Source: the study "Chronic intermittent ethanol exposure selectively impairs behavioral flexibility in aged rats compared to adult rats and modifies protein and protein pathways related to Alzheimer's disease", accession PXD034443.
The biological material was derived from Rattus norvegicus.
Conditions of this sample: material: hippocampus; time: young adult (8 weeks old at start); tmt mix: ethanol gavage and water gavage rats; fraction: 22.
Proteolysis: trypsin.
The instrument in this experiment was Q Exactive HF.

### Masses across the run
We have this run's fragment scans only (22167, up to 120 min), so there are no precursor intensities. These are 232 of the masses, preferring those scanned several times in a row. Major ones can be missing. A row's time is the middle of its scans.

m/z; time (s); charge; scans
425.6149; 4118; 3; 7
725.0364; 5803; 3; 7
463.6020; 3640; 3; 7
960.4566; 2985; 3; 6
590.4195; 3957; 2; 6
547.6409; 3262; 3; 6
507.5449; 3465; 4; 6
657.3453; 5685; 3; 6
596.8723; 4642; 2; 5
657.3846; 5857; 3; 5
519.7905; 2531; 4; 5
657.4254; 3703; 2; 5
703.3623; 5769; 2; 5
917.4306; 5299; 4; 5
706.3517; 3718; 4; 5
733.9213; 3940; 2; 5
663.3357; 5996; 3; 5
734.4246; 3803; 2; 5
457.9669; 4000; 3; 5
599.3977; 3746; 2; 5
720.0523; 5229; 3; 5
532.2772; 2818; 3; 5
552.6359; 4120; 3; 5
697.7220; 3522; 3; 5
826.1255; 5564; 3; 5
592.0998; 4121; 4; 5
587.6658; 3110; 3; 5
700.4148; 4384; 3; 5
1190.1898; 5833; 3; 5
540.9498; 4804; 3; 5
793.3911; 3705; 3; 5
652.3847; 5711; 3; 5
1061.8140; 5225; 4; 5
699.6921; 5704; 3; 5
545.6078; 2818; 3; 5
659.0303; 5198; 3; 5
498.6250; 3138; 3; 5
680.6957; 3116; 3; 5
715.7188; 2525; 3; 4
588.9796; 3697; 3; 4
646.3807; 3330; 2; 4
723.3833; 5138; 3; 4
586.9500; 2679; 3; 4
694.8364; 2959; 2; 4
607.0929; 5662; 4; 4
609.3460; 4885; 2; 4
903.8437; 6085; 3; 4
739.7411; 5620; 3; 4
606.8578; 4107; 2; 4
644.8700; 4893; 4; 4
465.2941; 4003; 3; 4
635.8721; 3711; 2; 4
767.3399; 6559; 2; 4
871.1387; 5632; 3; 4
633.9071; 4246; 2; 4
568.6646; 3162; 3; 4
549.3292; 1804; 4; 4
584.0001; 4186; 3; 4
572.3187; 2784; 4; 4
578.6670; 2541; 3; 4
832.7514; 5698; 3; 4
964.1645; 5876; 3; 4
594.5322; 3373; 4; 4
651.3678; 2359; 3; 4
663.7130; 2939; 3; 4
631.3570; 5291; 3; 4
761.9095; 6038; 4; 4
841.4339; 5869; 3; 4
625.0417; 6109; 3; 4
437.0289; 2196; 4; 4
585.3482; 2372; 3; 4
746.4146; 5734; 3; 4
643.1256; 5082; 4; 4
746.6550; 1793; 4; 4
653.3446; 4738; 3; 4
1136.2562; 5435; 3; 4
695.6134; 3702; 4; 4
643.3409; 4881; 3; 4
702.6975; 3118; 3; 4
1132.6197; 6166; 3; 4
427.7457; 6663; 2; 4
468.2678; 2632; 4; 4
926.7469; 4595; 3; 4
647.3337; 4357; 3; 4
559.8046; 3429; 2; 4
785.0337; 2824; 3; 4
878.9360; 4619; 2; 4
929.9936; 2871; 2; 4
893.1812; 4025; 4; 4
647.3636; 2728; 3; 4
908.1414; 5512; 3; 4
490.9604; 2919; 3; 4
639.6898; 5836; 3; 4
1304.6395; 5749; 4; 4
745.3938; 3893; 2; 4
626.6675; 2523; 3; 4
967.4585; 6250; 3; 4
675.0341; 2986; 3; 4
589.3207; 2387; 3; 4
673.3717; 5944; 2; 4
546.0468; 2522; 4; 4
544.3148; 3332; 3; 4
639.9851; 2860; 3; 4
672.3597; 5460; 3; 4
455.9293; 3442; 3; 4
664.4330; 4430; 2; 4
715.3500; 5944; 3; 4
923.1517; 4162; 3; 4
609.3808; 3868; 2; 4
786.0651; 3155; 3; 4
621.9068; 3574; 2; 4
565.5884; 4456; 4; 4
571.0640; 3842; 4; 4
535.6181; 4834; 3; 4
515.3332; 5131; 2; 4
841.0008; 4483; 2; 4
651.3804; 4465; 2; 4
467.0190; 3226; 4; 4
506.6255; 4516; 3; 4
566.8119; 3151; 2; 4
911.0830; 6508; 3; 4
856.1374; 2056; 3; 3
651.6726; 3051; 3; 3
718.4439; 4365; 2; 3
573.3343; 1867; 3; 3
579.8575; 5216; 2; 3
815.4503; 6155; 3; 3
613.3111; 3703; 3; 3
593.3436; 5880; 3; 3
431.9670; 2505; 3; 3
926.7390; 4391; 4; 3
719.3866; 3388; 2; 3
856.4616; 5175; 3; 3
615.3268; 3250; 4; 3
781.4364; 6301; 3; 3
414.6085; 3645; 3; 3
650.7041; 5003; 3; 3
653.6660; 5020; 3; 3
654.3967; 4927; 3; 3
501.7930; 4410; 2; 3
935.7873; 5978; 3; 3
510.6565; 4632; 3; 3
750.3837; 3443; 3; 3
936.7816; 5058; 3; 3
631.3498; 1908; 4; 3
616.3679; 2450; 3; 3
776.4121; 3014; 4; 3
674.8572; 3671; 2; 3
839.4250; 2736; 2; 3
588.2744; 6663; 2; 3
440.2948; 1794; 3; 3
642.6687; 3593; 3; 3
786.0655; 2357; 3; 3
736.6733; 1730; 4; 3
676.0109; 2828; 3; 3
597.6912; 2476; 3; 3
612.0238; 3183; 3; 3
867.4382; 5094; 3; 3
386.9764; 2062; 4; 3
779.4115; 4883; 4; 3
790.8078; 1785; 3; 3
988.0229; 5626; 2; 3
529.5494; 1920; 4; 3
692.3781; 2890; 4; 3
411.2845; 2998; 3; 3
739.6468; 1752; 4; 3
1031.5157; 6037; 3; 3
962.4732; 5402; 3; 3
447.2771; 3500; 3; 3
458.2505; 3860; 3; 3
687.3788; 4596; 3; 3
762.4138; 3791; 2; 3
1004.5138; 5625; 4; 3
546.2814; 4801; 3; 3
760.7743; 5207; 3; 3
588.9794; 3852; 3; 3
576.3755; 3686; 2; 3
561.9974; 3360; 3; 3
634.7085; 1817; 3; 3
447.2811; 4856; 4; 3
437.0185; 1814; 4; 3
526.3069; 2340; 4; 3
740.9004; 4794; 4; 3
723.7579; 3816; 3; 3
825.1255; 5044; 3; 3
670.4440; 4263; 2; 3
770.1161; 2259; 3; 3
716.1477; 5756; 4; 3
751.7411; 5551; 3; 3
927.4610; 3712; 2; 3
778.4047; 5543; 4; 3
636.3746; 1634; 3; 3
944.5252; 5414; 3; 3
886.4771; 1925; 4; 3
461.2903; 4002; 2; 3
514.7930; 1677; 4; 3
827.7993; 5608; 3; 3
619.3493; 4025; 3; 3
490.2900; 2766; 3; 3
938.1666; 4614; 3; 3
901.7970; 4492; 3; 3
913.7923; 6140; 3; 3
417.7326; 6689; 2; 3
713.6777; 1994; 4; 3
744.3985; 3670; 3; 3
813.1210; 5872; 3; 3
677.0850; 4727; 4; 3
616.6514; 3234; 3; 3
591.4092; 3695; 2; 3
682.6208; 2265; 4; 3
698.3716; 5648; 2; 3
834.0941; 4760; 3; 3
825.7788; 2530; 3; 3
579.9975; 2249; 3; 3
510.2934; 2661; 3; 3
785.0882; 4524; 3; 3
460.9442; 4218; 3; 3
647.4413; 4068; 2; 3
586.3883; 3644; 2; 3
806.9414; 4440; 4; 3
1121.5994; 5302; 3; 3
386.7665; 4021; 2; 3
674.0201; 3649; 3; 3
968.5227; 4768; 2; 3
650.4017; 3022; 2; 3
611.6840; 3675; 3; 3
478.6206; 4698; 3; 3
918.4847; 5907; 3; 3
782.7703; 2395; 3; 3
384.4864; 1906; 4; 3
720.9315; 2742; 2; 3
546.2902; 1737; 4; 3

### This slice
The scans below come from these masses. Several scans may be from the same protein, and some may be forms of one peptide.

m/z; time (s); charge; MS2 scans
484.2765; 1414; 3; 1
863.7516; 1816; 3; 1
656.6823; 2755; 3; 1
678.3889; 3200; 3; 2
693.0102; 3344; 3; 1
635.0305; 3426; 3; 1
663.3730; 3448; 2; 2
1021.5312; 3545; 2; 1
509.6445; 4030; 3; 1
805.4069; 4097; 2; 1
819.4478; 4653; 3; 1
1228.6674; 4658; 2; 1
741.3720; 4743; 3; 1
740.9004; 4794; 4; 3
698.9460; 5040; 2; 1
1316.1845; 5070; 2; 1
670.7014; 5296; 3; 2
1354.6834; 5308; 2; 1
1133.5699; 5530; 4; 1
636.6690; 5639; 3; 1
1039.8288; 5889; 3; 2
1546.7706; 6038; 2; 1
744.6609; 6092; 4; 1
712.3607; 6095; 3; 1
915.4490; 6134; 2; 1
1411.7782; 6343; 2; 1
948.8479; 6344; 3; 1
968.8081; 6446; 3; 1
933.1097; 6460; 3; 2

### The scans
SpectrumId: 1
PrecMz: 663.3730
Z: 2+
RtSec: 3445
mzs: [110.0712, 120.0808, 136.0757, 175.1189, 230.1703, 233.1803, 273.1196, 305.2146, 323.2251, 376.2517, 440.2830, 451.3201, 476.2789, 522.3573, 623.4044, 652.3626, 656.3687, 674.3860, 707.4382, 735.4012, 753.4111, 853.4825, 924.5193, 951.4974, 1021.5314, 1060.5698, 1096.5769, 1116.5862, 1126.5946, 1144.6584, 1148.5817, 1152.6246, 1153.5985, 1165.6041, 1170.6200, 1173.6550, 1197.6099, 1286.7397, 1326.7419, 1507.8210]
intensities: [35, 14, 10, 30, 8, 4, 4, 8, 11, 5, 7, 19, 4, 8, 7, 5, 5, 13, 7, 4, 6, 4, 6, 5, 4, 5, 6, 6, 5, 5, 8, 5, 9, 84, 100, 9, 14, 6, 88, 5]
Assignment: (tmtpro)-AFETVAIDR
Confidence: very likely, 85%
Other candidates: (tmtpro)-AFETVALDR - long shot, 5%
Protein: Potassium/sodium hyperpolarization-activated cyclic nucleotide-gated channel 1 (Hcn1, Q9JKB0) (or a close relative)
Explained peaks (best match):
- 120.0808: imm. F
- 175.1189: y1+
- 273.1196: y2-NH3+
- 305.2146: cleaved tag
- 376.2517: b1+
- 652.3626: b3+
- 656.3687: y6-H2O+
- 674.3860: y6+
- 735.4012: b4-H2O+
- 753.4111: b4+

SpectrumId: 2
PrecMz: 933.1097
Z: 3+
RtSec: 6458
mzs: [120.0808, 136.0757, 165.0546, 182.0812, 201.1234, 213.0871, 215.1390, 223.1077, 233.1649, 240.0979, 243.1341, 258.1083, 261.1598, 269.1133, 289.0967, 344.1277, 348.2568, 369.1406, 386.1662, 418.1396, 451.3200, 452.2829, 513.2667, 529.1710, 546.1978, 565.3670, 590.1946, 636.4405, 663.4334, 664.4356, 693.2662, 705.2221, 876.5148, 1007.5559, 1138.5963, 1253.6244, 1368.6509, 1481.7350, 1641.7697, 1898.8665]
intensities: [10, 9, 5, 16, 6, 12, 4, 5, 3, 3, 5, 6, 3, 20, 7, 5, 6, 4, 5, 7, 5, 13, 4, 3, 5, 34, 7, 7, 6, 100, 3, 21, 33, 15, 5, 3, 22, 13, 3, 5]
Assignment: (tmtpro)-FLVPDMMDDIC(cam)QEQFLELSY
Confidence: near certain, 99%
Protein: KH domain-containing, RNA-binding, signal transduction-associated protein 1 (Khdrbs1, Q91V33)
Explained peaks:
- 120.0808: imm. F
- 136.0757: imm. Y
- 182.0812: y1+
- 201.1234: LS internal
- 213.0871: PD internal
- 215.1390: LE-CO internal
- 233.1649: FL-CO internal
- 240.0979: QE-H2O internal
- 243.1341: LE internal
- 258.1083: QE internal
- 261.1598: FL internal
- 269.1133: y2+
- 289.0967: C(cam)Q internal
- 344.1277: PDM internal
- 386.1662: QEQ internal
- 418.1396: C(cam)QE internal
- 452.2829: b1+
- 546.1978: C(cam)QEQ internal
- 565.3670: b2+
- 590.1946: PDMMD internal
- 636.4405: a3+
- 664.4356: b3+
- 705.2221: PDMMDD internal
- 876.5148: b5+
- 1007.5559: b6+
- 1138.5963: b7+
- 1253.6244: b8+
- 1368.6509: b9+
- 1481.7350: b10+
- 1641.7697: b11+
- 1898.8665: b13+

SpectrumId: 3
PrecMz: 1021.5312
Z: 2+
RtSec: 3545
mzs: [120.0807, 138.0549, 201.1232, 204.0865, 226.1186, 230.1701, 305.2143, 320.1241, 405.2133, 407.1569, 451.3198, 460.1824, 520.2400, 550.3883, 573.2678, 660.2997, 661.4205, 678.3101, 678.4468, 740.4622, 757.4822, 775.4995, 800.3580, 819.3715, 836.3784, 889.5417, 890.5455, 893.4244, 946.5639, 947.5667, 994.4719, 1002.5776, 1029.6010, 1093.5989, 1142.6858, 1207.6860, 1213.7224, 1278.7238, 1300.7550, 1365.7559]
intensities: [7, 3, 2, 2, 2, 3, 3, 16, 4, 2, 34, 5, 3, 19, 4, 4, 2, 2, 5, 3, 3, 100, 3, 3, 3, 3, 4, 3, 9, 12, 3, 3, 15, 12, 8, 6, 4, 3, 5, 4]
Assignment: FGDLSSASAIM(ox)GNPQVK(tmtpro)
Confidence: near certain, 99%
Protein: Hemoglobin subunit beta-2 (P11517) (or a close relative)
Explained peaks:
- 120.0807: imm. F
- 201.1232: LS internal
- 226.1186: PQ internal
- 305.2143: cleaved tag
- 320.1241: b3+
- 451.3198: y1+
- 520.2400: b5+
- 550.3883: y2+
- 660.2997: b7-H2O+
- 661.4205: y3-NH3+
- 678.3101: b7+
- 678.4468: y3+
- 775.4995: y4+
- 836.3784: b9+
- 889.5417: y5+
- 946.5639: y6+
- 1029.6010: y7-CH4SO+
- 1093.5989: y7+
- 1142.6858: y8-CH4SO+
- 1213.7224: y9-CH4SO+
- 1300.7550: y10-CH4SO+

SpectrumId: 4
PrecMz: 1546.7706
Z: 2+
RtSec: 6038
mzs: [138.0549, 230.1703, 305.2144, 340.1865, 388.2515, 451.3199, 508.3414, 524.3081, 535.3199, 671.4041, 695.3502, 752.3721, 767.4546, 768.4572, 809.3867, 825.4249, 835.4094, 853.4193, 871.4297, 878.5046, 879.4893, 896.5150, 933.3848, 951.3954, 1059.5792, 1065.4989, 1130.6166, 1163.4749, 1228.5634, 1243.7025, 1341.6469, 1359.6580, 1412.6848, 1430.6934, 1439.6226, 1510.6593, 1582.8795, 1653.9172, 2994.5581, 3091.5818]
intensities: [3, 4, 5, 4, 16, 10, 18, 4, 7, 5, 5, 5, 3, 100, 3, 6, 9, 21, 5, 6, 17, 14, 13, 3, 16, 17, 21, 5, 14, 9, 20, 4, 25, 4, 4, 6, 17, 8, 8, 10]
Assignment: (tmtpro)-T(ph)FC(cam)GTPDYIAPEIIAYQPYGK(tmtpro)
Confidence: near certain, 99%
Protein: Protein kinase C beta type (Prkcb, P68403) (or a close relative)
Explained peaks:
- 305.2144: cleaved tag
- 340.1865: PEI internal
- 451.3199: y1+
- 508.3414: y2+
- 524.3081: PEIIA internal
- 535.3199: b2-H3PO4+
- 671.4041: y3+
- 695.3502: b3-H3PO4+
- 752.3721: b4-H3PO4+
- 768.4572: y4+
- 853.4193: b5-H3PO4+
- 879.4893: y5-NH3+
- 896.5150: y5+
- 933.3848: b5-H2O+
- 951.3954: b5+
- 1059.5792: y6+
- 1065.4989: b7-H3PO4+
- 1130.6166: y7+
- 1163.4749: b7+
- 1228.5634: b8-H3PO4+
- 1243.7025: y8+
- 1341.6469: b9-H3PO4+
- 1412.6848: b10-H3PO4+
- 1439.6226: b9+
- 1510.6593: b10+
- 1582.8795: y11+
- 1653.9172: y12+

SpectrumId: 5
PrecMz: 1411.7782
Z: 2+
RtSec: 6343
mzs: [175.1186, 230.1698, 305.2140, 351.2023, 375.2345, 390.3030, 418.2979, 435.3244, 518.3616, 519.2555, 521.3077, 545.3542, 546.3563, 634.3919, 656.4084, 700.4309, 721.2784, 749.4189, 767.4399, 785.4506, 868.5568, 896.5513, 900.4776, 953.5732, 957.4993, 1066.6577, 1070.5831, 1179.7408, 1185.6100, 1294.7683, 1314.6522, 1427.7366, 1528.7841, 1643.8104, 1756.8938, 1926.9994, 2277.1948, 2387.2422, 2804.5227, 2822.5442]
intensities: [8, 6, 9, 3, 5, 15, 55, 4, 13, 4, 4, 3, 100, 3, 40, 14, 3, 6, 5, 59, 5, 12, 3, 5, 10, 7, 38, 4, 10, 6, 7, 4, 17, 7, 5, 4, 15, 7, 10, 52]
Assignment: (tmtpro)-LQPGPVGLLDTIEDLGDEPALSLR
Confidence: near certain, 99%
Protein: Receptor expression-enhancing protein (Reep2, A0A0G2K1L5)
Explained peaks:
- 175.1186: y1+
- 305.2140: cleaved tag
- 351.2023: PGPV internal
- 375.2345: y3+
- 390.3030: a1+
- 418.2979: b1+
- 518.3616: a2+
- 521.3077: PGPVGL internal
- 546.3563: b2+
- 656.4084: y6+
- 700.4309: b4+
- 767.4399: y7-H2O+
- 785.4506: y7+
- 868.5568: a6+
- 896.5513: b6+
- 900.4776: y8+
- 953.5732: b7+
- 957.4993: y9+
- 1066.6577: b8+
- 1070.5831: y10+
- 1179.7408: b9+
- 1185.6100: y11+
- 1294.7683: b10+
- 1314.6522: y12+
- 1427.7366: y13+
- 1528.7841: y14+
- 1643.8104: y15+
- 1756.8938: y16+
- 1926.9994: y18+
- 2277.1948: y22+
- 2387.2422: y23-H2O+
- 2822.5442: p+

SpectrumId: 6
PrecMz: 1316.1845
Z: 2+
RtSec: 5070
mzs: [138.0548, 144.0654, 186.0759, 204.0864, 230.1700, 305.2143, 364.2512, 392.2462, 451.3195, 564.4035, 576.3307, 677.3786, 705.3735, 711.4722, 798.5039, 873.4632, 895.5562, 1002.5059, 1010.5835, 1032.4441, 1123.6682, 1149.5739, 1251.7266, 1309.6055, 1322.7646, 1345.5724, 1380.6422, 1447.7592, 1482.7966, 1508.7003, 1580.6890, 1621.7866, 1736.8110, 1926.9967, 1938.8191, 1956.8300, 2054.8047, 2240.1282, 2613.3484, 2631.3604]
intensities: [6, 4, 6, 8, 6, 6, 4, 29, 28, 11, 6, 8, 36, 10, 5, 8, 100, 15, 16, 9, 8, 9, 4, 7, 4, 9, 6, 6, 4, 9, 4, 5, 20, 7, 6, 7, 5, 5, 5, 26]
Assignment: (tmtpro)-SPSEPAEFC(cam)AQLDPSFIK(tmtpro)
Confidence: near certain, 99%
Protein: 3-mercaptopyruvate sulfurtransferase (Mpst, P97532)
Explained peaks:
- 305.2143: cleaved tag
- 364.2512: a1+
- 392.2462: b1+
- 451.3195: y1+
- 564.4035: y2+
- 576.3307: b3+
- 677.3786: a4+
- 705.3735: b4+
- 711.4722: y3+
- 798.5039: y4+
- 873.4632: b6+
- 895.5562: y5+
- 1002.5059: b7+
- 1010.5835: y6+
- 1123.6682: y7+
- 1149.5739: b8+
- 1251.7266: y8+
- 1309.6055: b9+
- 1322.7646: y9+
- 1380.6422: b10+
- 1482.7966: y10+
- 1508.7003: b11+
- 1621.7866: b12+
- 1736.8110: b13+
- 1926.9967: y14+
- 2240.1282: y17+
- 2631.3604: p+

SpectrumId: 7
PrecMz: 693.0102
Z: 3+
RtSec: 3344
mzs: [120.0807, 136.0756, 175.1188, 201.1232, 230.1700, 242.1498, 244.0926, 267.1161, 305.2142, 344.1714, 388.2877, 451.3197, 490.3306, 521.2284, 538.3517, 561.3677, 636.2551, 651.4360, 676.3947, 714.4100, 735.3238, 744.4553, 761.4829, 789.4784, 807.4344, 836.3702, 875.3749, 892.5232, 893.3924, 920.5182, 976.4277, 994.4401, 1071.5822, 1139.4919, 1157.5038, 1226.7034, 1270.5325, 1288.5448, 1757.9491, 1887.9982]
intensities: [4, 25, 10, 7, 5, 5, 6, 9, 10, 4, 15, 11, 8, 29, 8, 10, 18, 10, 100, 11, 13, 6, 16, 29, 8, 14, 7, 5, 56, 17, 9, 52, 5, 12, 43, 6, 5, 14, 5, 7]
Assignment: K(tmtpro)GADIMYTGTVDC(cam)WR
Confidence: near certain, 98%
Protein: ADP/ATP translocase 1 (Slc25a4, Q05962)
Explained peaks:
- 136.0756: imm. Y
- 175.1188: y1+
- 201.1232: TV internal
- 244.0926: GAD internal
- 305.2142: cleaved tag
- 344.1714: y2-NH3+
- 490.3306: b2+
- 521.2284: y3+
- 561.3677: b3+
- 636.2551: y4+
- 676.3947: b4+
- 735.3238: y5+
- 761.4829: a5+
- 789.4784: b5+
- 836.3702: y6+
- 875.3749: y7-H2O+
- 892.5232: a6+
- 893.3924: y7+
- 920.5182: b6+
- 976.4277: y8-H2O+
- 994.4401: y8+
- 1139.4919: y9-H2O+
- 1157.5038: y9+
- 1270.5325: y10-H2O+
- 1288.5448: y10+

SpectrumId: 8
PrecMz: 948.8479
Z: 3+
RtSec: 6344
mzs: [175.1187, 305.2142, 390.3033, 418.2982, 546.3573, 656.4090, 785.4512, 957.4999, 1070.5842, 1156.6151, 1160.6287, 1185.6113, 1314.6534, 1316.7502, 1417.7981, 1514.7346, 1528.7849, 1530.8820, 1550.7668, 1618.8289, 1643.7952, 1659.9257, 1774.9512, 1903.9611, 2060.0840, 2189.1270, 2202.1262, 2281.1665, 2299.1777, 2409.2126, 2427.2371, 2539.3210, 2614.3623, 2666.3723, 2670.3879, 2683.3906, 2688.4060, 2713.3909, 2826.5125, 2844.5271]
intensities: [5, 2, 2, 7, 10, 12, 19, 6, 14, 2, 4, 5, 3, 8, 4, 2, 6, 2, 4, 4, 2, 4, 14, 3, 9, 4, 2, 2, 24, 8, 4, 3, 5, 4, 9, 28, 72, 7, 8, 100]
Relative to scan 5, this peptide measures about 21.98 Da heavier. The peaks in common include that scan's y1+, y6+, y7+, y9+, y10+, y11+, y12+ and y14+. Shifted by that mass: scan 5's b10+ to 1316.7502, y22+ to 2299.1777.
Assignment: (tmtpro)-LQPGPVGLLDTIEDLGDEPALSLR with a sodium ion in place of a proton (+21.982 Da) (unlocalised)
Confidence: very likely, 90%
Protein: Receptor expression-enhancing protein (Reep2, A0A0G2K1L5)
Explained peaks:
- 175.1187: y1+
- 305.2142: cleaved tag
- 390.3033: a1+
- 418.2982: b1+
- 546.3573: b2+
- 656.4090: y6+
- 785.4512: y7+
- 957.4999: y9+
- 1070.5842: y10+
- 1185.6113: y11+
- 1314.6534: y12+
- 1316.7502: b10+
- 1417.7981: b11+
- 1528.7849: y14+
- 1530.8820: b12+
- 1659.9257: b13+
- 1774.9512: b14+
- 2060.0840: b17+
- 2189.1270: b18+
- 2202.1262: y21+
- 2281.1665: y22-H2O+
- 2299.1777: y22+
- 2409.2126: y23-H2O+
- 2427.2371: y23+
- 2539.3210: b22-H2O+
- 2844.5271: p+

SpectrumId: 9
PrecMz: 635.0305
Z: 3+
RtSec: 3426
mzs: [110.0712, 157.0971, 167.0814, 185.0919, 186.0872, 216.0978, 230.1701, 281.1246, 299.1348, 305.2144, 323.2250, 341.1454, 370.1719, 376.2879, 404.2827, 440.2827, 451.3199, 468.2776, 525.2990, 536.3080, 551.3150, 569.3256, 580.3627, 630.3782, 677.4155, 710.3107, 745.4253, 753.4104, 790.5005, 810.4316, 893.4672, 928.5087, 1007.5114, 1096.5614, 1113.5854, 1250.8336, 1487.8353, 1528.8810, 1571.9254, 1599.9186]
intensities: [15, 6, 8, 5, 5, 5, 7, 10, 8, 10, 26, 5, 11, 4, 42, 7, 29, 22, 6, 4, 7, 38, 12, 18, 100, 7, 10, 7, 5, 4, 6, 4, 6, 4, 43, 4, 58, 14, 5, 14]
Assignment: (tmtpro)-VPENPSNALPEK(tmtpro)
Confidence: near certain, 99%
Protein: Small ribosomal subunit protein uS15m (Mrps15, Q5XI37)
Explained peaks:
- 157.0971: PS-CO internal
- 167.0814: PS-H2O internal
- 185.0919: PS internal
- 186.0872: NA internal
- 281.1246: NPS-H2O internal
- 299.1348: NPS internal
- 305.2144: cleaved tag
- 341.1454: PEN internal
- 370.1719: PSNA internal
- 376.2879: a1+
- 404.2827: b1+
- 451.3199: y1+
- 580.3627: y2+
- 630.3782: b3+
- 677.4155: y3+
- 790.5005: y4+
- 928.5087: b6+
- 1096.5614: b8-NH3+
- 1113.5854: b8+

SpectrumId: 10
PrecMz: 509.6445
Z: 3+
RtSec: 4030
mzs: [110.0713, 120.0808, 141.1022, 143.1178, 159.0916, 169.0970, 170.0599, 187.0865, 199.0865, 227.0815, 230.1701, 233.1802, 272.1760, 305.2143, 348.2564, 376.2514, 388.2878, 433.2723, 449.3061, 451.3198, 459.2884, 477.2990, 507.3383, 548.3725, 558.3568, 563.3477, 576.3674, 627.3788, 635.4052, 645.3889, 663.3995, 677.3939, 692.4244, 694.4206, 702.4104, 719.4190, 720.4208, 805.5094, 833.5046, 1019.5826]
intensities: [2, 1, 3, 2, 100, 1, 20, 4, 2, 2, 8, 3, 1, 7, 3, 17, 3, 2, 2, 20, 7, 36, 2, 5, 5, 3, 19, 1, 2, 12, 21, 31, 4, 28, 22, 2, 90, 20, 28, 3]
Assignment: (tmtpro)-ATVSGLWGK(tmtpro)
Confidence: near certain, 99%
Protein: Hemoglobin subunit beta-2 (P11517) (or a close relative)
Explained peaks:
- 159.0916: imm. W
- 305.2143: cleaved tag
- 348.2564: a1+
- 376.2514: b1+
- 449.3061: a2+
- 451.3198: y1+
- 459.2884: b2-H2O+
- 477.2990: b2+
- 548.3725: a3+
- 558.3568: b3-H2O+
- 576.3674: b3+
- 635.4052: a4+
- 645.3889: b4-H2O+
- 663.3995: b4+
- 677.3939: y3-NH3+
- 692.4244: a5+
- 694.4206: y3+
- 702.4104: b5-H2O+
- 720.4208: b5+
- 805.5094: a6+
- 833.5046: b6+
- 1019.5826: b7+

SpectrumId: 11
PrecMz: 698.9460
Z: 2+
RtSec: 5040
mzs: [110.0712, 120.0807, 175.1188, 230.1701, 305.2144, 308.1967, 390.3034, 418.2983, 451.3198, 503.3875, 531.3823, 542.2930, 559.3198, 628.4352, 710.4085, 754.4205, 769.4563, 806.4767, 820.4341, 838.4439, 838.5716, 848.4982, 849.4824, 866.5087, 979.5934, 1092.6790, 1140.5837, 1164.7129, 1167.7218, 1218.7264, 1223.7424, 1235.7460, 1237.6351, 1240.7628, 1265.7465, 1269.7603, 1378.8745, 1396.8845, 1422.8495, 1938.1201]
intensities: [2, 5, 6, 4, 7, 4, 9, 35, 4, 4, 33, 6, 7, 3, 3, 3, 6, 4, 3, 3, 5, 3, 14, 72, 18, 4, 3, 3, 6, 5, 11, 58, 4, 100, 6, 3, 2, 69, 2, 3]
Assignment: (tmtpro)-LIPPIPSISR
Confidence: near certain, 99%
Protein: Cytochrome P450 4X1 (Cyp4x1, Q8K4D6)
Explained peaks:
- 175.1188: y1+
- 305.2144: cleaved tag
- 308.1967: IPP internal
- 390.3034: a1+
- 418.2983: b1+
- 503.3875: a2+
- 531.3823: b2+
- 542.2930: y5-NH3+
- 559.3198: y5+
- 628.4352: b3+
- 769.4563: y7+
- 838.5716: b5+
- 848.4982: y8-H2O+
- 849.4824: y8-NH3+
- 866.5087: y8+
- 979.5934: y9+
- 1396.8845: p+

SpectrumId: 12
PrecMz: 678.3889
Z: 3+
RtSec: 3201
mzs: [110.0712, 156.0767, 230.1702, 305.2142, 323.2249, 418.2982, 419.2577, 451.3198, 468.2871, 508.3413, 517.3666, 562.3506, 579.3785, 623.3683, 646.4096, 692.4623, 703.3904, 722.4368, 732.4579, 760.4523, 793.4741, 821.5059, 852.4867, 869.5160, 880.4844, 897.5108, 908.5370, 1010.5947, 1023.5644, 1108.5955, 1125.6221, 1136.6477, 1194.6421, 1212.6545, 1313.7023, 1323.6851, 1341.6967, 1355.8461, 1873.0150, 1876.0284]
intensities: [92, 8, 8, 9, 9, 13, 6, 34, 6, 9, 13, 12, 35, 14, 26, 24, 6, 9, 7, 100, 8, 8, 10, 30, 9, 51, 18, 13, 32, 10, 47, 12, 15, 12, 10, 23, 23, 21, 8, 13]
Assignment: (tmtpro)-LVENHLDSEIQK(tmtpro)
Confidence: near certain, 99%
Protein: Thioredoxin domain-containing protein 9 (Txndc9, Q8K581)
Explained peaks:
- 110.0712: imm. H
- 305.2142: cleaved tag
- 418.2982: b1+
- 451.3198: y1+
- 517.3666: b2+
- 562.3506: y2-NH3+
- 579.3785: y2+
- 646.4096: b3+
- 692.4623: y3+
- 732.4579: a4+
- 760.4523: b4+
- 821.5059: y4+
- 869.5160: a5+
- 880.4844: b5-NH3+
- 897.5108: b5+
- 908.5370: y5+
- 1010.5947: b6+
- 1023.5644: y6+
- 1108.5955: b7-NH3+
- 1125.6221: b7+
- 1136.6477: y7+
- 1194.6421: b8-H2O+
- 1212.6545: b8+
- 1313.7023: a9+
- 1323.6851: b9-H2O+
- 1341.6967: b9+

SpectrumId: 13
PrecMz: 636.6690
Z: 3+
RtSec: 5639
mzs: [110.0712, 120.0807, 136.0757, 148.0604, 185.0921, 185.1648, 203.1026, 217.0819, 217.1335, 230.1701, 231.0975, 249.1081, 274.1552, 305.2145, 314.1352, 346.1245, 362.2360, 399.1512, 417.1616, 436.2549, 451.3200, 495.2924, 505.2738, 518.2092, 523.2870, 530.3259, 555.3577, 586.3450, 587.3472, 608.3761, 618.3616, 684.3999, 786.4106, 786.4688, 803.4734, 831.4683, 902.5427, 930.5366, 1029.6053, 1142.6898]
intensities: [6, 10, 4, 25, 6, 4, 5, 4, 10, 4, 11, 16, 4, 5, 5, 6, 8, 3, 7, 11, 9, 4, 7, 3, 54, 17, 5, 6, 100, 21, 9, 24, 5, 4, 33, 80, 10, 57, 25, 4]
Assignment: (tmtpro)-GPAGPFVVITTEADTE
Confidence: near certain, 99%
Protein: Dopamine beta-hydroxylase (Dbh, G3V9S4)
Explained peaks:
- 120.0807: imm. F
- 148.0604: y1+
- 185.0921: TT-H2O internal
- 203.1026: TT internal
- 217.0819: DT internal
- 231.0975: y2-H2O+
- 249.1081: y2+
- 305.2145: cleaved tag
- 346.1245: y3-H2O+
- 362.2360: b1+
- 417.1616: y4-H2O+
- 530.3259: b3+
- 587.3472: b4+
- 684.3999: b5+
- 803.4734: a6+
- 831.4683: b6+
- 902.5427: a7+
- 930.5366: b7+
- 1029.6053: b8+
- 1142.6898: b9+

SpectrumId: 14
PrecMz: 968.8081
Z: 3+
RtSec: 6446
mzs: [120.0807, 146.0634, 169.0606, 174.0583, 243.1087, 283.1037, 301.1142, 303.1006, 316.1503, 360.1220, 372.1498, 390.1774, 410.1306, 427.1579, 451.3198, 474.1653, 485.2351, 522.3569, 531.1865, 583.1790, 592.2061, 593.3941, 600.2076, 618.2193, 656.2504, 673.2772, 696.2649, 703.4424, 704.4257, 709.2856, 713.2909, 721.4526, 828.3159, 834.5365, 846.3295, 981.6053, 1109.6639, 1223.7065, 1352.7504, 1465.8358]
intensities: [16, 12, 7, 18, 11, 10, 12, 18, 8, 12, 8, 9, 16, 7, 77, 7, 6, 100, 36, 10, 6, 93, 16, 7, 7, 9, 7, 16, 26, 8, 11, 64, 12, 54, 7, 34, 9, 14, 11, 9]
Assignment: (ac)-MEGNGSIDMFSEVLENQFLQAAK(tmtpro)
Confidence: near certain, 99%
Protein: Thioredoxin domain-containing protein 9 (Txndc9, Q8K581)
Explained peaks:
- 120.0807: imm. F
- 146.0634: a1+
- 174.0583: b1+
- 243.1087: NQ internal
- 283.1037: EGN-H2O internal
- 301.1142: EGN internal
- 303.1006: b2+
- 316.1503: SID internal
- 360.1220: b3+
- 372.1498: ENQ internal
- 390.1774: NQF internal
- 451.3198: y1+
- 474.1653: b4+
- 485.2351: LENQ internal
- 522.3569: y2+
- 531.1865: b5+
- 593.3941: y3+
- 600.2076: b6-H2O+
- 618.2193: b6+
- 703.4424: y4-H2O+
- 704.4257: y4-NH3+
- 713.2909: b7-H2O+
- 721.4526: y4+
- 828.3159: b8-H2O+
- 834.5365: y5+
- 846.3295: b8+
- 981.6053: y6+
- 1109.6639: y7+
- 1223.7065: y8+
- 1352.7504: y9+
- 1465.8358: y10+

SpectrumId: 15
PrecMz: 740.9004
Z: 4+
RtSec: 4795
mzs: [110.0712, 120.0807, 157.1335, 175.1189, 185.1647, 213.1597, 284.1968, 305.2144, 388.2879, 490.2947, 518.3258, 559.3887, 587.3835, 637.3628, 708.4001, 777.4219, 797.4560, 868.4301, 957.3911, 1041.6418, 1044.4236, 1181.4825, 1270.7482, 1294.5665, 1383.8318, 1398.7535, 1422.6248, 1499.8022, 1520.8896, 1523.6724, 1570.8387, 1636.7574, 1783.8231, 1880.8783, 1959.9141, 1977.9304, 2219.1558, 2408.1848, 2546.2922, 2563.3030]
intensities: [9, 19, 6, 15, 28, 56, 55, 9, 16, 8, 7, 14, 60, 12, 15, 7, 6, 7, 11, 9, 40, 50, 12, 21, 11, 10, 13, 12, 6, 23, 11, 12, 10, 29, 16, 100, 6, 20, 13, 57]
Assignment: VLALPGK(tmtpro)PPFLTQLHSC(cam)FQTMDR
Confidence: near certain, 99%
Protein: Protein kinase C beta type (Prkcb, P68403)
Explained peaks:
- 110.0712: imm. H
- 120.0807: imm. F
- 175.1189: y1+
- 185.1647: a2+
- 213.1597: b2+
- 284.1968: b3+
- 305.2144: cleaved tag
- 587.3835: PGK(tmtpro) internal
- 957.3911: y7+
- 1044.4236: y8+
- 1181.4825: y9+
- 1294.5665: y10+
- 1422.6248: y11+
- 1523.6724: y12+
- 1636.7574: y13+
- 1783.8231: y14+
- 1880.8783: y15+
- 1959.9141: y16-H2O+
- 1977.9304: y16+
- 2546.2922: y19-H2O+

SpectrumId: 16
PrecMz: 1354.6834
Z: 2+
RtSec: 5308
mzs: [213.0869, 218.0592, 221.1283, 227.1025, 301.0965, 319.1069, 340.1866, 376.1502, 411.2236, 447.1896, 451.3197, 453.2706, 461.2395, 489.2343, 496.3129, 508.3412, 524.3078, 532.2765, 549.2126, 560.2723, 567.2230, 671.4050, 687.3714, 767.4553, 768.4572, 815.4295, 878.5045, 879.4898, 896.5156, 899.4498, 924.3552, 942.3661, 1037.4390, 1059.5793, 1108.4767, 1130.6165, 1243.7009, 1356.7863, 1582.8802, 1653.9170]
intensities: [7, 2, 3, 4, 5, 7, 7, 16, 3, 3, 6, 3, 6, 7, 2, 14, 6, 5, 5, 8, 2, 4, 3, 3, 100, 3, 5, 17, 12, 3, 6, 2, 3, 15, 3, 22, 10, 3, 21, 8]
Relative to scan 4, this peptide measures about 384.17 Da lighter. Shared peaks include that scan's y3+, y4+, y5+, y6+, y7+, y8+, y11+ and y12+. Moved by the same mass: scan 4's b5+ to 567.2230.
Assignment: TFC(cam)GTPDYIAPEIIAYQPYGK(tmtpro)
Confidence: near certain, 99%
Protein: Protein kinase C beta type (Prkcb, P68403) (or a close relative)
Explained peaks:
- 213.0869: PD internal
- 218.0592: C(cam)G internal
- 221.1283: a2+
- 227.1025: PE internal
- 301.0965: C(cam)GT-H2O internal
- 319.1069: C(cam)GT internal
- 340.1866: PEI internal
- 376.1502: PDY internal
- 411.2236: IAPE internal
- 451.3197: y1+
- 453.2706: PEII internal
- 489.2343: PDYI internal
- 508.3412: y2+
- 524.3078: PEIIA internal
- 549.2126: b5-H2O+
- 560.2723: PDYIA internal
- 567.2230: b5+
- 671.4050: y3+
- 687.3714: PEIIAY internal
- 768.4572: y4+
- 879.4898: y5-NH3+
- 896.5156: y5+
- 924.3552: b8-H2O+
- 942.3661: b8+
- 1037.4390: b9-H2O+
- 1059.5793: y6+
- 1108.4767: b10-H2O+
- 1130.6165: y7+
- 1243.7009: y8+
- 1356.7863: y9+
- 1582.8802: y11+
- 1653.9170: y12+

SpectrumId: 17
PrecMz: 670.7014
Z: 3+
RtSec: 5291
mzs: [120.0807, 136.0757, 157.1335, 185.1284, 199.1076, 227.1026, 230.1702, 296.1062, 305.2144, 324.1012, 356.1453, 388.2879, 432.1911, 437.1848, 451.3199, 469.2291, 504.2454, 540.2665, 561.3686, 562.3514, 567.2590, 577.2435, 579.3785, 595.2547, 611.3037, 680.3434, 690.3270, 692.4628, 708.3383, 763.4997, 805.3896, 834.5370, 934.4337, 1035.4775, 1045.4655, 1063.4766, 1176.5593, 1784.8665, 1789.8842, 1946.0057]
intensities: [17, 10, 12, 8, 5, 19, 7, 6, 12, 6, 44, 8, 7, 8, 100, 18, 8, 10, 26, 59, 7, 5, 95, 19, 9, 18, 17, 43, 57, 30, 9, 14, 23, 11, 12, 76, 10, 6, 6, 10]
Assignment: TGLC(cam)YLPEELAALQK(tmtpro)
Confidence: near certain, 99%
Protein: Protein flightless-1 homolog (Flii, Q5RKI5)
Explained peaks:
- 136.0757: imm. Y
- 157.1335: LA-CO internal
- 185.1284: LA internal
- 199.1076: PE-CO internal
- 227.1026: PE internal
- 296.1062: C(cam)Y-CO internal
- 305.2144: cleaved tag
- 324.1012: C(cam)Y internal
- 356.1453: PEE internal
- 432.1911: b4+
- 437.1848: LC(cam)Y internal
- 451.3199: y1+
- 469.2291: LPEE internal
- 540.2665: PEELA internal
- 561.3686: y2-H2O+
- 562.3514: y2-NH3+
- 567.2590: a5+
- 577.2435: b5-H2O+
- 579.3785: y2+
- 595.2547: b5+
- 611.3037: PEELAA internal
- 680.3434: a6+
- 690.3270: b6-H2O+
- 692.4628: y3+
- 708.3383: b6+
- 763.4997: y4+
- 805.3896: b7+
- 834.5370: y5+
- 934.4337: b8+
- 1035.4775: a9+
- 1045.4655: b9-H2O+
- 1063.4766: b9+
- 1176.5593: b10+

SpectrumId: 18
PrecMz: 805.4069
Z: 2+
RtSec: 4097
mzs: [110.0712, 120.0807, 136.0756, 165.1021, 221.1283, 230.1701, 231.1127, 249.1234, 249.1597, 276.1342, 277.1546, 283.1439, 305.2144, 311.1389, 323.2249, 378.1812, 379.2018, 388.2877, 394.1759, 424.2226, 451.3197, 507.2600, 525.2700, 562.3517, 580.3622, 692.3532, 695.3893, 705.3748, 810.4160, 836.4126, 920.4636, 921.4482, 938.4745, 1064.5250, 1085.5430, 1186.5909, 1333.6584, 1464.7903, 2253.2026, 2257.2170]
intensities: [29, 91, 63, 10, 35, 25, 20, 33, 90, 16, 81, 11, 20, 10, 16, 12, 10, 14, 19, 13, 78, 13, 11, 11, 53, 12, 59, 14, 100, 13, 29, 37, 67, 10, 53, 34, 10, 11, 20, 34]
Assignment: LYFTFQDDEK(tmtpro)
Confidence: near certain, 99%
Protein: 3-phosphoinositide-dependent protein kinase 1 (Pdpk1, O55173)
Explained peaks:
- 120.0807: imm. F
- 136.0756: imm. Y
- 221.1283: FT-CO internal
- 231.1127: FT-H2O internal
- 249.1234: FT internal
- 249.1597: a2+
- 276.1342: FQ internal
- 277.1546: b2+
- 283.1439: YF-CO internal
- 305.2144: cleaved tag
- 311.1389: YF internal
- 424.2226: b3+
- 451.3197: y1+
- 507.2600: b4-H2O+
- 525.2700: b4+
- 562.3517: y2-H2O+
- 580.3622: y2+
- 695.3893: y3+
- 810.4160: y4+
- 920.4636: y5-H2O+
- 921.4482: y5-NH3+
- 938.4745: y5+
- 1085.5430: y6+
- 1186.5909: y7+
- 1333.6584: y8+

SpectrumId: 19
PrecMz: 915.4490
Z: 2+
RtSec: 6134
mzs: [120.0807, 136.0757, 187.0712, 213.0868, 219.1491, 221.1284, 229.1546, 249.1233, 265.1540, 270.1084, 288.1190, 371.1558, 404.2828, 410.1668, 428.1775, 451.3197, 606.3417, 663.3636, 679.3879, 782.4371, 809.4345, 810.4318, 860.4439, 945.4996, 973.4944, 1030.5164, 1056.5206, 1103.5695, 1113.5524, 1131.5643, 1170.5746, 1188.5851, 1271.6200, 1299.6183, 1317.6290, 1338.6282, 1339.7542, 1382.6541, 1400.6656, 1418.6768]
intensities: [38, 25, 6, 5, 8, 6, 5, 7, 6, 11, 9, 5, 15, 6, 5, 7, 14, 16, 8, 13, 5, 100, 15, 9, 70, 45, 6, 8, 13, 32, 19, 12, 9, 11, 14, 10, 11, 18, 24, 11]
Assignment: (tmtpro)-VSDGFYGTGETFVF
Confidence: near certain, 99%
Protein: Oxidation resistance protein 1 (Oxr1, Q4V8B0)
Explained peaks:
- 120.0807: imm. F
- 136.0757: imm. Y
- 187.0712: GE internal
- 221.1284: TF-CO internal
- 249.1233: TF internal
- 265.1540: y2+
- 270.1084: TGE-H2O internal
- 288.1190: TGE internal
- 404.2828: b1+
- 606.3417: b3+
- 663.3636: b4+
- 782.4371: a5+
- 810.4318: b5+
- 945.4996: a6+
- 973.4944: b6+
- 1030.5164: b7+
- 1103.5695: a8+
- 1113.5524: b8-H2O+
- 1131.5643: b8+
- 1170.5746: b9-H2O+
- 1188.5851: b9+
- 1299.6183: b10-H2O+
- 1317.6290: b10+
- 1400.6656: b11-H2O+
- 1418.6768: b11+

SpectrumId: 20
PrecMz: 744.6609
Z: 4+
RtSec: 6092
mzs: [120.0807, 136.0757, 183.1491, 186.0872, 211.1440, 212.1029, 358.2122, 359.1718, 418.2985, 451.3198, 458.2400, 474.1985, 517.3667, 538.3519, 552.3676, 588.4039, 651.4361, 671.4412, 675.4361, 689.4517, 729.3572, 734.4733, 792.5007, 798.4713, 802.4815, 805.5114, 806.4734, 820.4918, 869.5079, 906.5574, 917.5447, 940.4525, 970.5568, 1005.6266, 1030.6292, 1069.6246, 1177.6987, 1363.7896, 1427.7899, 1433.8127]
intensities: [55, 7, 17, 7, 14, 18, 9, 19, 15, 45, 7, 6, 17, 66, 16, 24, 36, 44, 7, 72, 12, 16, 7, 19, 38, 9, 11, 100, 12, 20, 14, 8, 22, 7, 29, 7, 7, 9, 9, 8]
Assignment: (tmtpro)-LVATMPLFANADPNFVTAM(ox)LSK(tmtpro)
Confidence: near certain, 99%
Protein: Potassium/sodium hyperpolarization-activated cyclic nucleotide-gated channel 1 (Hcn1, Q9JKB0)
Explained peaks:
- 120.0807: imm. F
- 183.1491: PL-CO internal
- 186.0872: AN internal
- 211.1440: PL internal
- 212.1029: PN internal
- 358.2122: PLF internal
- 359.1718: PNF internal
- 418.2985: b1+
- 451.3198: y1+
- 458.2400: PNFV internal
- 474.1985: DPNF internal
- 517.3667: b2+
- 538.3519: y2+
- 588.4039: b3+
- 651.4361: y3+
- 671.4412: b4-H2O+
- 689.4517: b4+
- 734.4733: y4-CH4SO+
- 792.5007: a5+
- 798.4713: y4+
- 802.4815: b5-H2O+
- 805.5114: y5-CH4SO+
- 820.4918: b5+
- 869.5079: y5+
- 906.5574: y6-CH4SO+
- 917.5447: b6+
- 970.5568: y6+
- 1005.6266: y7-CH4SO+
- 1030.6292: b7+
- 1069.6246: y7+
- 1177.6987: b8+
- 1363.7896: y10-CH4SO+
- 1427.7899: y10+
- 1433.8127: b11+

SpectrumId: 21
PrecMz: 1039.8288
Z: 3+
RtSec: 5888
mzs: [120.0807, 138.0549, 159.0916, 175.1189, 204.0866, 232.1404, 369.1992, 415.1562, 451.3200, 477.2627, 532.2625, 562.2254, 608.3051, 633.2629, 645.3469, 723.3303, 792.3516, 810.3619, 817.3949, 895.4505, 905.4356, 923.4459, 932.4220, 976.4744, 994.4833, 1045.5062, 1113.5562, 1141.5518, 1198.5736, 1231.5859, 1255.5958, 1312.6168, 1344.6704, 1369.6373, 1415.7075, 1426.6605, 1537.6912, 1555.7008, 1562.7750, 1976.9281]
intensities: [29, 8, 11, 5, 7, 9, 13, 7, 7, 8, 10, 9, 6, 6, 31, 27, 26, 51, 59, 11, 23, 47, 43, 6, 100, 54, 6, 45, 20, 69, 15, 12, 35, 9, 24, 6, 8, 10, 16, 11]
Assignment: (tmtpro)-GDMDSLAFGGGGGEFALWLDGDLYHGR
Confidence: near certain, 99%
Protein: Oxidation resistance protein 1 (Oxr1, Q4V8B0)
Explained peaks:
- 120.0807: imm. F
- 159.0916: imm. W
- 175.1189: y1+
- 232.1404: y2+
- 369.1992: y3+
- 477.2627: b2+
- 532.2625: y4+
- 608.3051: b3+
- 645.3469: y5+
- 723.3303: b4+
- 792.3516: b5-H2O+
- 810.3619: b5+
- 817.3949: y7+
- 895.4505: a6+
- 905.4356: b6-H2O+
- 923.4459: b6+
- 932.4220: y8+
- 976.4744: b7-H2O+
- 994.4833: b7+
- 1045.5062: y9+
- 1113.5562: a8+
- 1141.5518: b8+
- 1198.5736: b9+
- 1231.5859: y10+
- 1255.5958: b10+
- 1312.6168: b11+
- 1344.6704: y11+
- 1369.6373: b12+
- 1415.7075: y12+
- 1426.6605: b13+
- 1537.6912: b14-H2O+
- 1555.7008: b14+
- 1562.7750: y13+
- 1976.9281: y19+

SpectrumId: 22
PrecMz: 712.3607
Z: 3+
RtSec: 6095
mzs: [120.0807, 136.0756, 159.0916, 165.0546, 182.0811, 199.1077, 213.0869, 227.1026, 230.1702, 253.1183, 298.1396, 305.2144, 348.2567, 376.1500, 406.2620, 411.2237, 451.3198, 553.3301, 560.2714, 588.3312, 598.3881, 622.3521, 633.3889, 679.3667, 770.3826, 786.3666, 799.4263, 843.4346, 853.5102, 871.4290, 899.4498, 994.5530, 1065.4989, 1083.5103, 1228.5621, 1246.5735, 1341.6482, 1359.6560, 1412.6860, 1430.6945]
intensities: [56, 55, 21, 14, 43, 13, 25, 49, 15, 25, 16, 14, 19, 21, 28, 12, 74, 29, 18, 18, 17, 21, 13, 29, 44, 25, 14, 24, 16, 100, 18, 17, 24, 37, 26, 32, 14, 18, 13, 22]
Assignment: (tmtpro)-TFC(cam)GTPDYIAPEIIAY
Confidence: near certain, 99%
Protein: Protein kinase C beta type (Prkcb, P68403) (or a close relative)
Explained peaks:
- 120.0807: imm. F
- 136.0756: imm. Y
- 182.0811: y1+
- 199.1077: TP internal
- 213.0869: PD internal
- 227.1026: PE internal
- 253.1183: y2+
- 298.1396: APE internal
- 305.2144: cleaved tag
- 376.1500: PDY internal
- 406.2620: b1+
- 411.2237: IAPE internal
- 553.3301: b2+
- 560.2714: PDYIA internal
- 770.3826: b4+
- 843.4346: a5+
- 871.4290: b5+
- 1065.4989: b7-H2O+
- 1083.5103: b7+
- 1228.5621: b8-H2O+
- 1246.5735: b8+
- 1341.6482: b9-H2O+
- 1359.6560: b9+
- 1412.6860: b10-H2O+
- 1430.6945: b10+

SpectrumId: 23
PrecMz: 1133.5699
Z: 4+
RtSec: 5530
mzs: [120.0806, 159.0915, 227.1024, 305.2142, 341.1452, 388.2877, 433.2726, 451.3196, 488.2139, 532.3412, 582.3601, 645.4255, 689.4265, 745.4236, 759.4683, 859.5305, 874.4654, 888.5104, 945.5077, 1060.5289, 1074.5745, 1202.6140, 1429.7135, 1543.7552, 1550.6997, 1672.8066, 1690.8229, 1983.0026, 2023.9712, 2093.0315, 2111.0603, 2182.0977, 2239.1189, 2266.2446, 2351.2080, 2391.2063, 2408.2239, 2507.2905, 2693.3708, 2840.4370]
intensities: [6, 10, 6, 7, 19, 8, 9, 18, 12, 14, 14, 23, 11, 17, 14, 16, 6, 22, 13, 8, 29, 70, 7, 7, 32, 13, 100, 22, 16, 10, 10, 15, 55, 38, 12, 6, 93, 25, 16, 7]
Assignment: (tmtpro)-QVINEGEEPENFFWVGIGAQK(tmtpro)PYDDDAEYMK(tmtpro)
Confidence: near certain, 99%
Protein: Protein flightless-1 homolog (Flii, Q5RKI5)
Explained peaks:
- 120.0806: imm. F
- 159.0915: imm. W
- 227.1024: EP internal
- 305.2142: cleaved tag
- 341.1452: PEN internal
- 433.2726: b1+
- 451.3196: y1+
- 488.2139: PENF internal
- 532.3412: b2+
- 582.3601: y2+
- 645.4255: b3+
- 689.4265: GAQK(tmtpro) internal
- 745.4236: y3+
- 759.4683: b4+
- 874.4654: y4+
- 888.5104: b5+
- 945.5077: y5+
- 1060.5289: y6+
- 1074.5745: b7+
- 1429.7135: b10+
- 1543.7552: b11+
- 1550.6997: y10+
- 1672.8066: b12-H2O+
- 1690.8229: b12+
- 1983.0026: y11+
- 2023.9712: b14+
- 2093.0315: y12-H2O+
- 2111.0603: y12+
- 2182.0977: y13+
- 2239.1189: y14+
- 2391.2063: y16-H2O+

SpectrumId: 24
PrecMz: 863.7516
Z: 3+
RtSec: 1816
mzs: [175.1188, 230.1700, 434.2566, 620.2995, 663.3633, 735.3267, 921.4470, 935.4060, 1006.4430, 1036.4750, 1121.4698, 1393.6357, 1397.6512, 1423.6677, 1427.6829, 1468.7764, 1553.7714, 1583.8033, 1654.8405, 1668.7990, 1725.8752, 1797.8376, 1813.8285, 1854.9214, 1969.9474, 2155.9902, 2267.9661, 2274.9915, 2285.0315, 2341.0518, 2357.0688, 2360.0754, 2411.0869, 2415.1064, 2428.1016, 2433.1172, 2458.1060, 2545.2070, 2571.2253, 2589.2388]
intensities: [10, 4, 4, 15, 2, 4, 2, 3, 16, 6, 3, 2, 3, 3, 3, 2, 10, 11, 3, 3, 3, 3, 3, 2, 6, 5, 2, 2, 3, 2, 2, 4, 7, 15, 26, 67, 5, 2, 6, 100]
Assignment: (tmtpro)-ETQEEDK(tmtpro)DAAEDSATADR
Confidence: near certain, 99%
Protein: N-terminal kinase-like protein (Scyl1, Q5M9F8)
Explained peaks:
- 175.1188: y1+
- 434.2566: b1+
- 620.2995: y6+
- 663.3633: b3+
- 735.3267: y7+
- 921.4470: b5+
- 935.4060: y9+
- 1006.4430: y10+
- 1036.4750: b6+
- 1121.4698: y11+
- 1468.7764: b7+
- 1553.7714: y12+
- 1583.8033: b8+
- 1654.8405: b9+
- 1668.7990: y13+
- 1725.8752: b10+
- 1797.8376: y14+
- 1854.9214: b11+
- 1969.9474: b12+
- 2155.9902: y17+
- 2589.2388: p+

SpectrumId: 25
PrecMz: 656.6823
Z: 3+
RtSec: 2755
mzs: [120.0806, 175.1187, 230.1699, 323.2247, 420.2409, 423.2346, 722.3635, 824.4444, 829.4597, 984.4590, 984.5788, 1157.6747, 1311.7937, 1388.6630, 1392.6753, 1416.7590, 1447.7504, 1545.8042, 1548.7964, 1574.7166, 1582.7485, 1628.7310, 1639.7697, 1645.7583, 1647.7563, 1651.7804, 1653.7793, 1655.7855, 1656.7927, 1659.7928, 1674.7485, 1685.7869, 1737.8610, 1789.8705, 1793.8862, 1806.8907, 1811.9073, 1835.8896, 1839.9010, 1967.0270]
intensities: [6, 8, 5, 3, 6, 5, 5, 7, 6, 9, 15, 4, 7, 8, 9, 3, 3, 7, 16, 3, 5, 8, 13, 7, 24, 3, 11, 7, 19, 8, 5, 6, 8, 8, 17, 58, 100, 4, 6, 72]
Assignment: (tmtpro)-DTSNFDK(tmtpro)EFTR
Confidence: near certain, 99%
Protein: Protein kinase C beta type (Prkcb, P68403)
Explained peaks:
- 120.0806: imm. F
- 175.1187: y1+
- 420.2409: b1+
- 423.2346: y3+
- 722.3635: b4+
- 984.4590: b6+
- 984.5788: y5+
- 1416.7590: b7+
- 1447.7504: y9+
- 1545.8042: b8+
- 1548.7964: y10+

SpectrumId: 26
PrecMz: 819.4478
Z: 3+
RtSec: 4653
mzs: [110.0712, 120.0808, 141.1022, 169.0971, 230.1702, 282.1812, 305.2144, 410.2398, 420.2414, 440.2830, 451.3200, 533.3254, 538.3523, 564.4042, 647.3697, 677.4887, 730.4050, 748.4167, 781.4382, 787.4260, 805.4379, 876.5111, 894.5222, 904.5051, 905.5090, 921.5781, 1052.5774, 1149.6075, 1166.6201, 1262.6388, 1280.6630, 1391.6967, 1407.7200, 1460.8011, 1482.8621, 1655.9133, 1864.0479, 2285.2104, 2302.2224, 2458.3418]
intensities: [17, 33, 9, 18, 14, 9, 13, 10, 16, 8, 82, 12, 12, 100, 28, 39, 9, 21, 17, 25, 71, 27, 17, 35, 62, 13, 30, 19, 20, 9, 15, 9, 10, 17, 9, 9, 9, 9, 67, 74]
Assignment: (tmtpro)-DLNTGVFNNQENEILK(tmtpro)
Confidence: near certain, 99%
Protein: Potassium/sodium hyperpolarization-activated cyclic nucleotide-gated channel 1 (Hcn1, Q9JKB0)
Explained peaks:
- 120.0808: imm. F
- 305.2144: cleaved tag
- 420.2414: b1+
- 451.3200: y1+
- 533.3254: b2+
- 564.4042: y2+
- 647.3697: b3+
- 677.4887: y3+
- 730.4050: b4-H2O+
- 748.4167: b4+
- 787.4260: b5-H2O+
- 805.4379: b5+
- 876.5111: a6+
- 904.5051: b6+
- 1262.6388: b9-NH3+
- 1407.7200: b10+

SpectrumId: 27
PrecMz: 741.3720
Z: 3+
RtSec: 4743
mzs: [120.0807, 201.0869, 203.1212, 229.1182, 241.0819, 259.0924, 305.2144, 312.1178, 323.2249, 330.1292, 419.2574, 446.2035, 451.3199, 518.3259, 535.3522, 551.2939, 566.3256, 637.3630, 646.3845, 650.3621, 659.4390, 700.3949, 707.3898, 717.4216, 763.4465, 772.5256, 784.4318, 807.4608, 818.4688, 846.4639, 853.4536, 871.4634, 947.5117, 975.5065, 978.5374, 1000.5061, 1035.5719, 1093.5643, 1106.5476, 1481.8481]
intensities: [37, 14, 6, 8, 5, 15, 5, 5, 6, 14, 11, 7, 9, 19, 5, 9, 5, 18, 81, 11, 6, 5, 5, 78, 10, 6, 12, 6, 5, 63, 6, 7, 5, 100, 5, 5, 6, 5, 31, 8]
Assignment: (tmtpro)-FGGAFSEEDSQLVVNYR
Confidence: near certain, 99%
Protein: Tyrosine-protein kinase Mer (Mertk, P57097)
Explained peaks:
- 120.0807: imm. F
- 305.2144: cleaved tag
- 551.2939: y4+
- 566.3256: b3+
- 637.3630: b4+
- 650.3621: y5+
- 763.4465: y6+
- 784.4318: b5+
- 853.4536: b6-H2O+
- 871.4634: b6+
- 978.5374: y8+
- 1000.5061: b7+
- 1093.5643: y9+

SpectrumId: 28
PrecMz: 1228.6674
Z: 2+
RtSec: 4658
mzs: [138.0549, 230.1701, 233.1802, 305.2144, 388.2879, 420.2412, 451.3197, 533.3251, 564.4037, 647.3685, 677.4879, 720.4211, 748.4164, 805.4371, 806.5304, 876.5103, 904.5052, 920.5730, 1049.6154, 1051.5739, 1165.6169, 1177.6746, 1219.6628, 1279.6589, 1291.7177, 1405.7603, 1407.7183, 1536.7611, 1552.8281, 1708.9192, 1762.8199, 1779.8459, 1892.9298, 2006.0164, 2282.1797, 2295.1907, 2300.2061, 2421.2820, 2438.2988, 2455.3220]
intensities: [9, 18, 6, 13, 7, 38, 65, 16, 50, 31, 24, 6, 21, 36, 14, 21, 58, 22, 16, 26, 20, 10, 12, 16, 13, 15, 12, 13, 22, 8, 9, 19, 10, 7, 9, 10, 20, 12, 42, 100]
Same neutral mass as scan 26, in a different charge state and at about the same time. Recurring here: that scan's b3+, b4+, b5+, b6+, b10+, y1+, y2+ and y3+.
Assignment: (tmtpro)-DLNTGVFNNQENEILK(tmtpro)
Confidence: near certain, 99%
Protein: Potassium/sodium hyperpolarization-activated cyclic nucleotide-gated channel 1 (Hcn1, Q9JKB0)
Explained peaks:
- 305.2144: cleaved tag
- 420.2412: b1+
- 451.3197: y1+
- 533.3251: b2+
- 564.4037: y2+
- 647.3685: b3+
- 677.4879: y3+
- 720.4211: a4+
- 748.4164: b4+
- 805.4371: b5+
- 806.5304: y4+
- 876.5103: a6+
- 904.5052: b6+
- 920.5730: y5+
- 1049.6154: y6+
- 1051.5739: b7+
- 1165.6169: b8+
- 1177.6746: y7+
- 1219.6628: p-H2O++
- 1279.6589: b9+
- 1291.7177: y8+
- 1405.7603: y9+
- 1407.7183: b10+
- 1536.7611: b11+
- 1552.8281: y10+
- 1708.9192: y12+
- 1762.8199: b13-NH3+
- 1779.8459: b13+
- 1892.9298: b14+
- 2006.0164: b15+

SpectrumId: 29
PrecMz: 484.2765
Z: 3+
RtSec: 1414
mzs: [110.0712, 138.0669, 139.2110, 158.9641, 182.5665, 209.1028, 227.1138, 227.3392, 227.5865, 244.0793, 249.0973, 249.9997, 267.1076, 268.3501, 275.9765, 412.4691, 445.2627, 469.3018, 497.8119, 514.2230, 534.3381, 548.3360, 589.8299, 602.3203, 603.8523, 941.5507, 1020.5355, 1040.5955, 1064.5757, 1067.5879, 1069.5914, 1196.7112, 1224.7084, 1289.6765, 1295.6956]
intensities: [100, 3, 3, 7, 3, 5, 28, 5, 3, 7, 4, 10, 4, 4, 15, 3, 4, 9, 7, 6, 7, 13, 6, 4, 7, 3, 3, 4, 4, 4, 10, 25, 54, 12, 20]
Assignment: (tmtpro)-K(tmtpro)AEGTEHA
Confidence: very likely, 95%
Protein: Guanylate kinase (Guk1, A6HEY0)
Explained peaks:
- 110.0712: imm. H
- 209.1028: y2-H2O+
- 227.1138: y2+
- 249.0973: EH-H2O internal
- 267.1076: EH internal
- 469.3018: b3++
- 497.8119: b4++
- 514.2230: y5+
- 548.3360: b5++
- 603.8523: b6-H2O++
- 1196.7112: a6+
- 1224.7084: b6+

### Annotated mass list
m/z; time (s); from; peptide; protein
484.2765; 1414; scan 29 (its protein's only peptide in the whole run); (tmtpro)-K(tmtpro)AEGTEHA; Guk1 (rests on one peptide)
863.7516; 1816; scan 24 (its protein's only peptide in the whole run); (tmtpro)-ETQEEDK(tmtpro)DAAEDSATADR; Scyl1 (rests on one peptide)
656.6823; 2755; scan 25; (tmtpro)-DTSNFDK(tmtpro)EFTR; Prkcb
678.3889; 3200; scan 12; (tmtpro)-LVENHLDSEIQK(tmtpro); Txndc9
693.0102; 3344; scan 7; K(tmtpro)GADIMYTGTVDC(cam)WR; Slc25a4
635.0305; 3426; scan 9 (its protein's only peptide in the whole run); (tmtpro)-VPENPSNALPEK(tmtpro); Mrps15 (rests on one peptide)
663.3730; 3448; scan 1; (tmtpro)-AFETVAIDR; Hcn1 (or a close relative)
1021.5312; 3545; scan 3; FGDLSSASAIM(ox)GNPQVK(tmtpro); Hemoglobin subunit beta-2 (P11517) (or a close relative)
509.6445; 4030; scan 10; (tmtpro)-ATVSGLWGK(tmtpro); Hemoglobin subunit beta-2 (P11517) (or a close relative)
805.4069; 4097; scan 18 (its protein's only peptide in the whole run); LYFTFQDDEK(tmtpro); Pdpk1 (rests on one peptide)
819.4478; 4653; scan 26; (tmtpro)-DLNTGVFNNQENEILK(tmtpro); Hcn1
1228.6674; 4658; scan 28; (tmtpro)-DLNTGVFNNQENEILK(tmtpro); Hcn1
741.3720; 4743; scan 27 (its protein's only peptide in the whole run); (tmtpro)-FGGAFSEEDSQLVVNYR; Mertk (rests on one peptide)
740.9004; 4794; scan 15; VLALPGK(tmtpro)PPFLTQLHSC(cam)FQTMDR; Prkcb
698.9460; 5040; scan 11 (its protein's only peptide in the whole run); (tmtpro)-LIPPIPSISR; Cyp4x1 (rests on one peptide)
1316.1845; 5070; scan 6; (tmtpro)-SPSEPAEFC(cam)AQLDPSFIK(tmtpro); Mpst
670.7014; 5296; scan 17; TGLC(cam)YLPEELAALQK(tmtpro); Flii
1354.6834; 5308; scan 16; TFC(cam)GTPDYIAPEIIAYQPYGK(tmtpro); Prkcb (or a close relative)
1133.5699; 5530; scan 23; (tmtpro)-QVINEGEEPENFFWVGIGAQK(tmtpro)PYDDDAEYMK(tmtpro); Flii
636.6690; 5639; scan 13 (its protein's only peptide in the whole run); (tmtpro)-GPAGPFVVITTEADTE; Dbh (rests on one peptide)
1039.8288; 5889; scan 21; (tmtpro)-GDMDSLAFGGGGGEFALWLDGDLYHGR; Oxr1
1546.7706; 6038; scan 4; (tmtpro)-T(ph)FC(cam)GTPDYIAPEIIAYQPYGK(tmtpro); Prkcb (or a close relative)
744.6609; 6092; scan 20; (tmtpro)-LVATMPLFANADPNFVTAM(ox)LSK(tmtpro); Hcn1
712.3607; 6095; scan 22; (tmtpro)-TFC(cam)GTPDYIAPEIIAY; Prkcb (or a close relative)
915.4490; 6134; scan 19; (tmtpro)-VSDGFYGTGETFVF; Oxr1
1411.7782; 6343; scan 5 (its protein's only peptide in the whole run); (tmtpro)-LQPGPVGLLDTIEDLGDEPALSLR; Reep2 (rests on one peptide)
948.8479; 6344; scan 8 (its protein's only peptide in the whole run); (tmtpro)-LQPGPVGLLDTIEDLGDEPALSLR + a sodium ion in place of a proton (+21.982 Da) (site open); Reep2 (rests on one peptide)
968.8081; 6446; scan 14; (ac)-MEGNGSIDMFSEVLENQFLQAAK(tmtpro); Txndc9
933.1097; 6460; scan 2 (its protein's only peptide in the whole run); (tmtpro)-FLVPDMMDDIC(cam)QEQFLELSY; Khdrbs1 (rests on one peptide)

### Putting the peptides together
- Scans 1, 20, 26 and 28: 3 peptides of Potassium/sodium hyperpolarization-activated cyclic nucleotide-gated channel 1 (Hcn1, Q9JKB0). These scans cover residues 458-479, 571-579 and 597-612 of its 902 residues. 1 of the peptides could also come from a close relative.
- Scans 3 and 10: 2 peptides of Hemoglobin subunit beta-2 (P11517). These scans cover residues 10-18 and 46-62 of its 147 residues.
- Scans 4, 15, 16, 22 and 25: 4 peptides of Protein kinase C beta type (Prkcb, P68403). These scans cover residues 393-415, 500-520 and 626-636 of its 671 residues. 2 of the peptides could also come from a close relative.
- Scans 12 and 14: 2 peptides of Thioredoxin domain-containing protein 9 (Txndc9, Q8K581). These scans cover residues 1-35 of its 226 residues.
- Scans 17 and 23: 2 peptides of Protein flightless-1 homolog (Flii, Q5RKI5). These scans cover residues 43-57 and 1133-1163 of its 1270 residues.
- Scans 19 and 21: 2 peptides of Oxidation resistance protein 1 (Oxr1, Q4V8B0). These scans cover residues 750-763 and 784-810 of its 839 residues.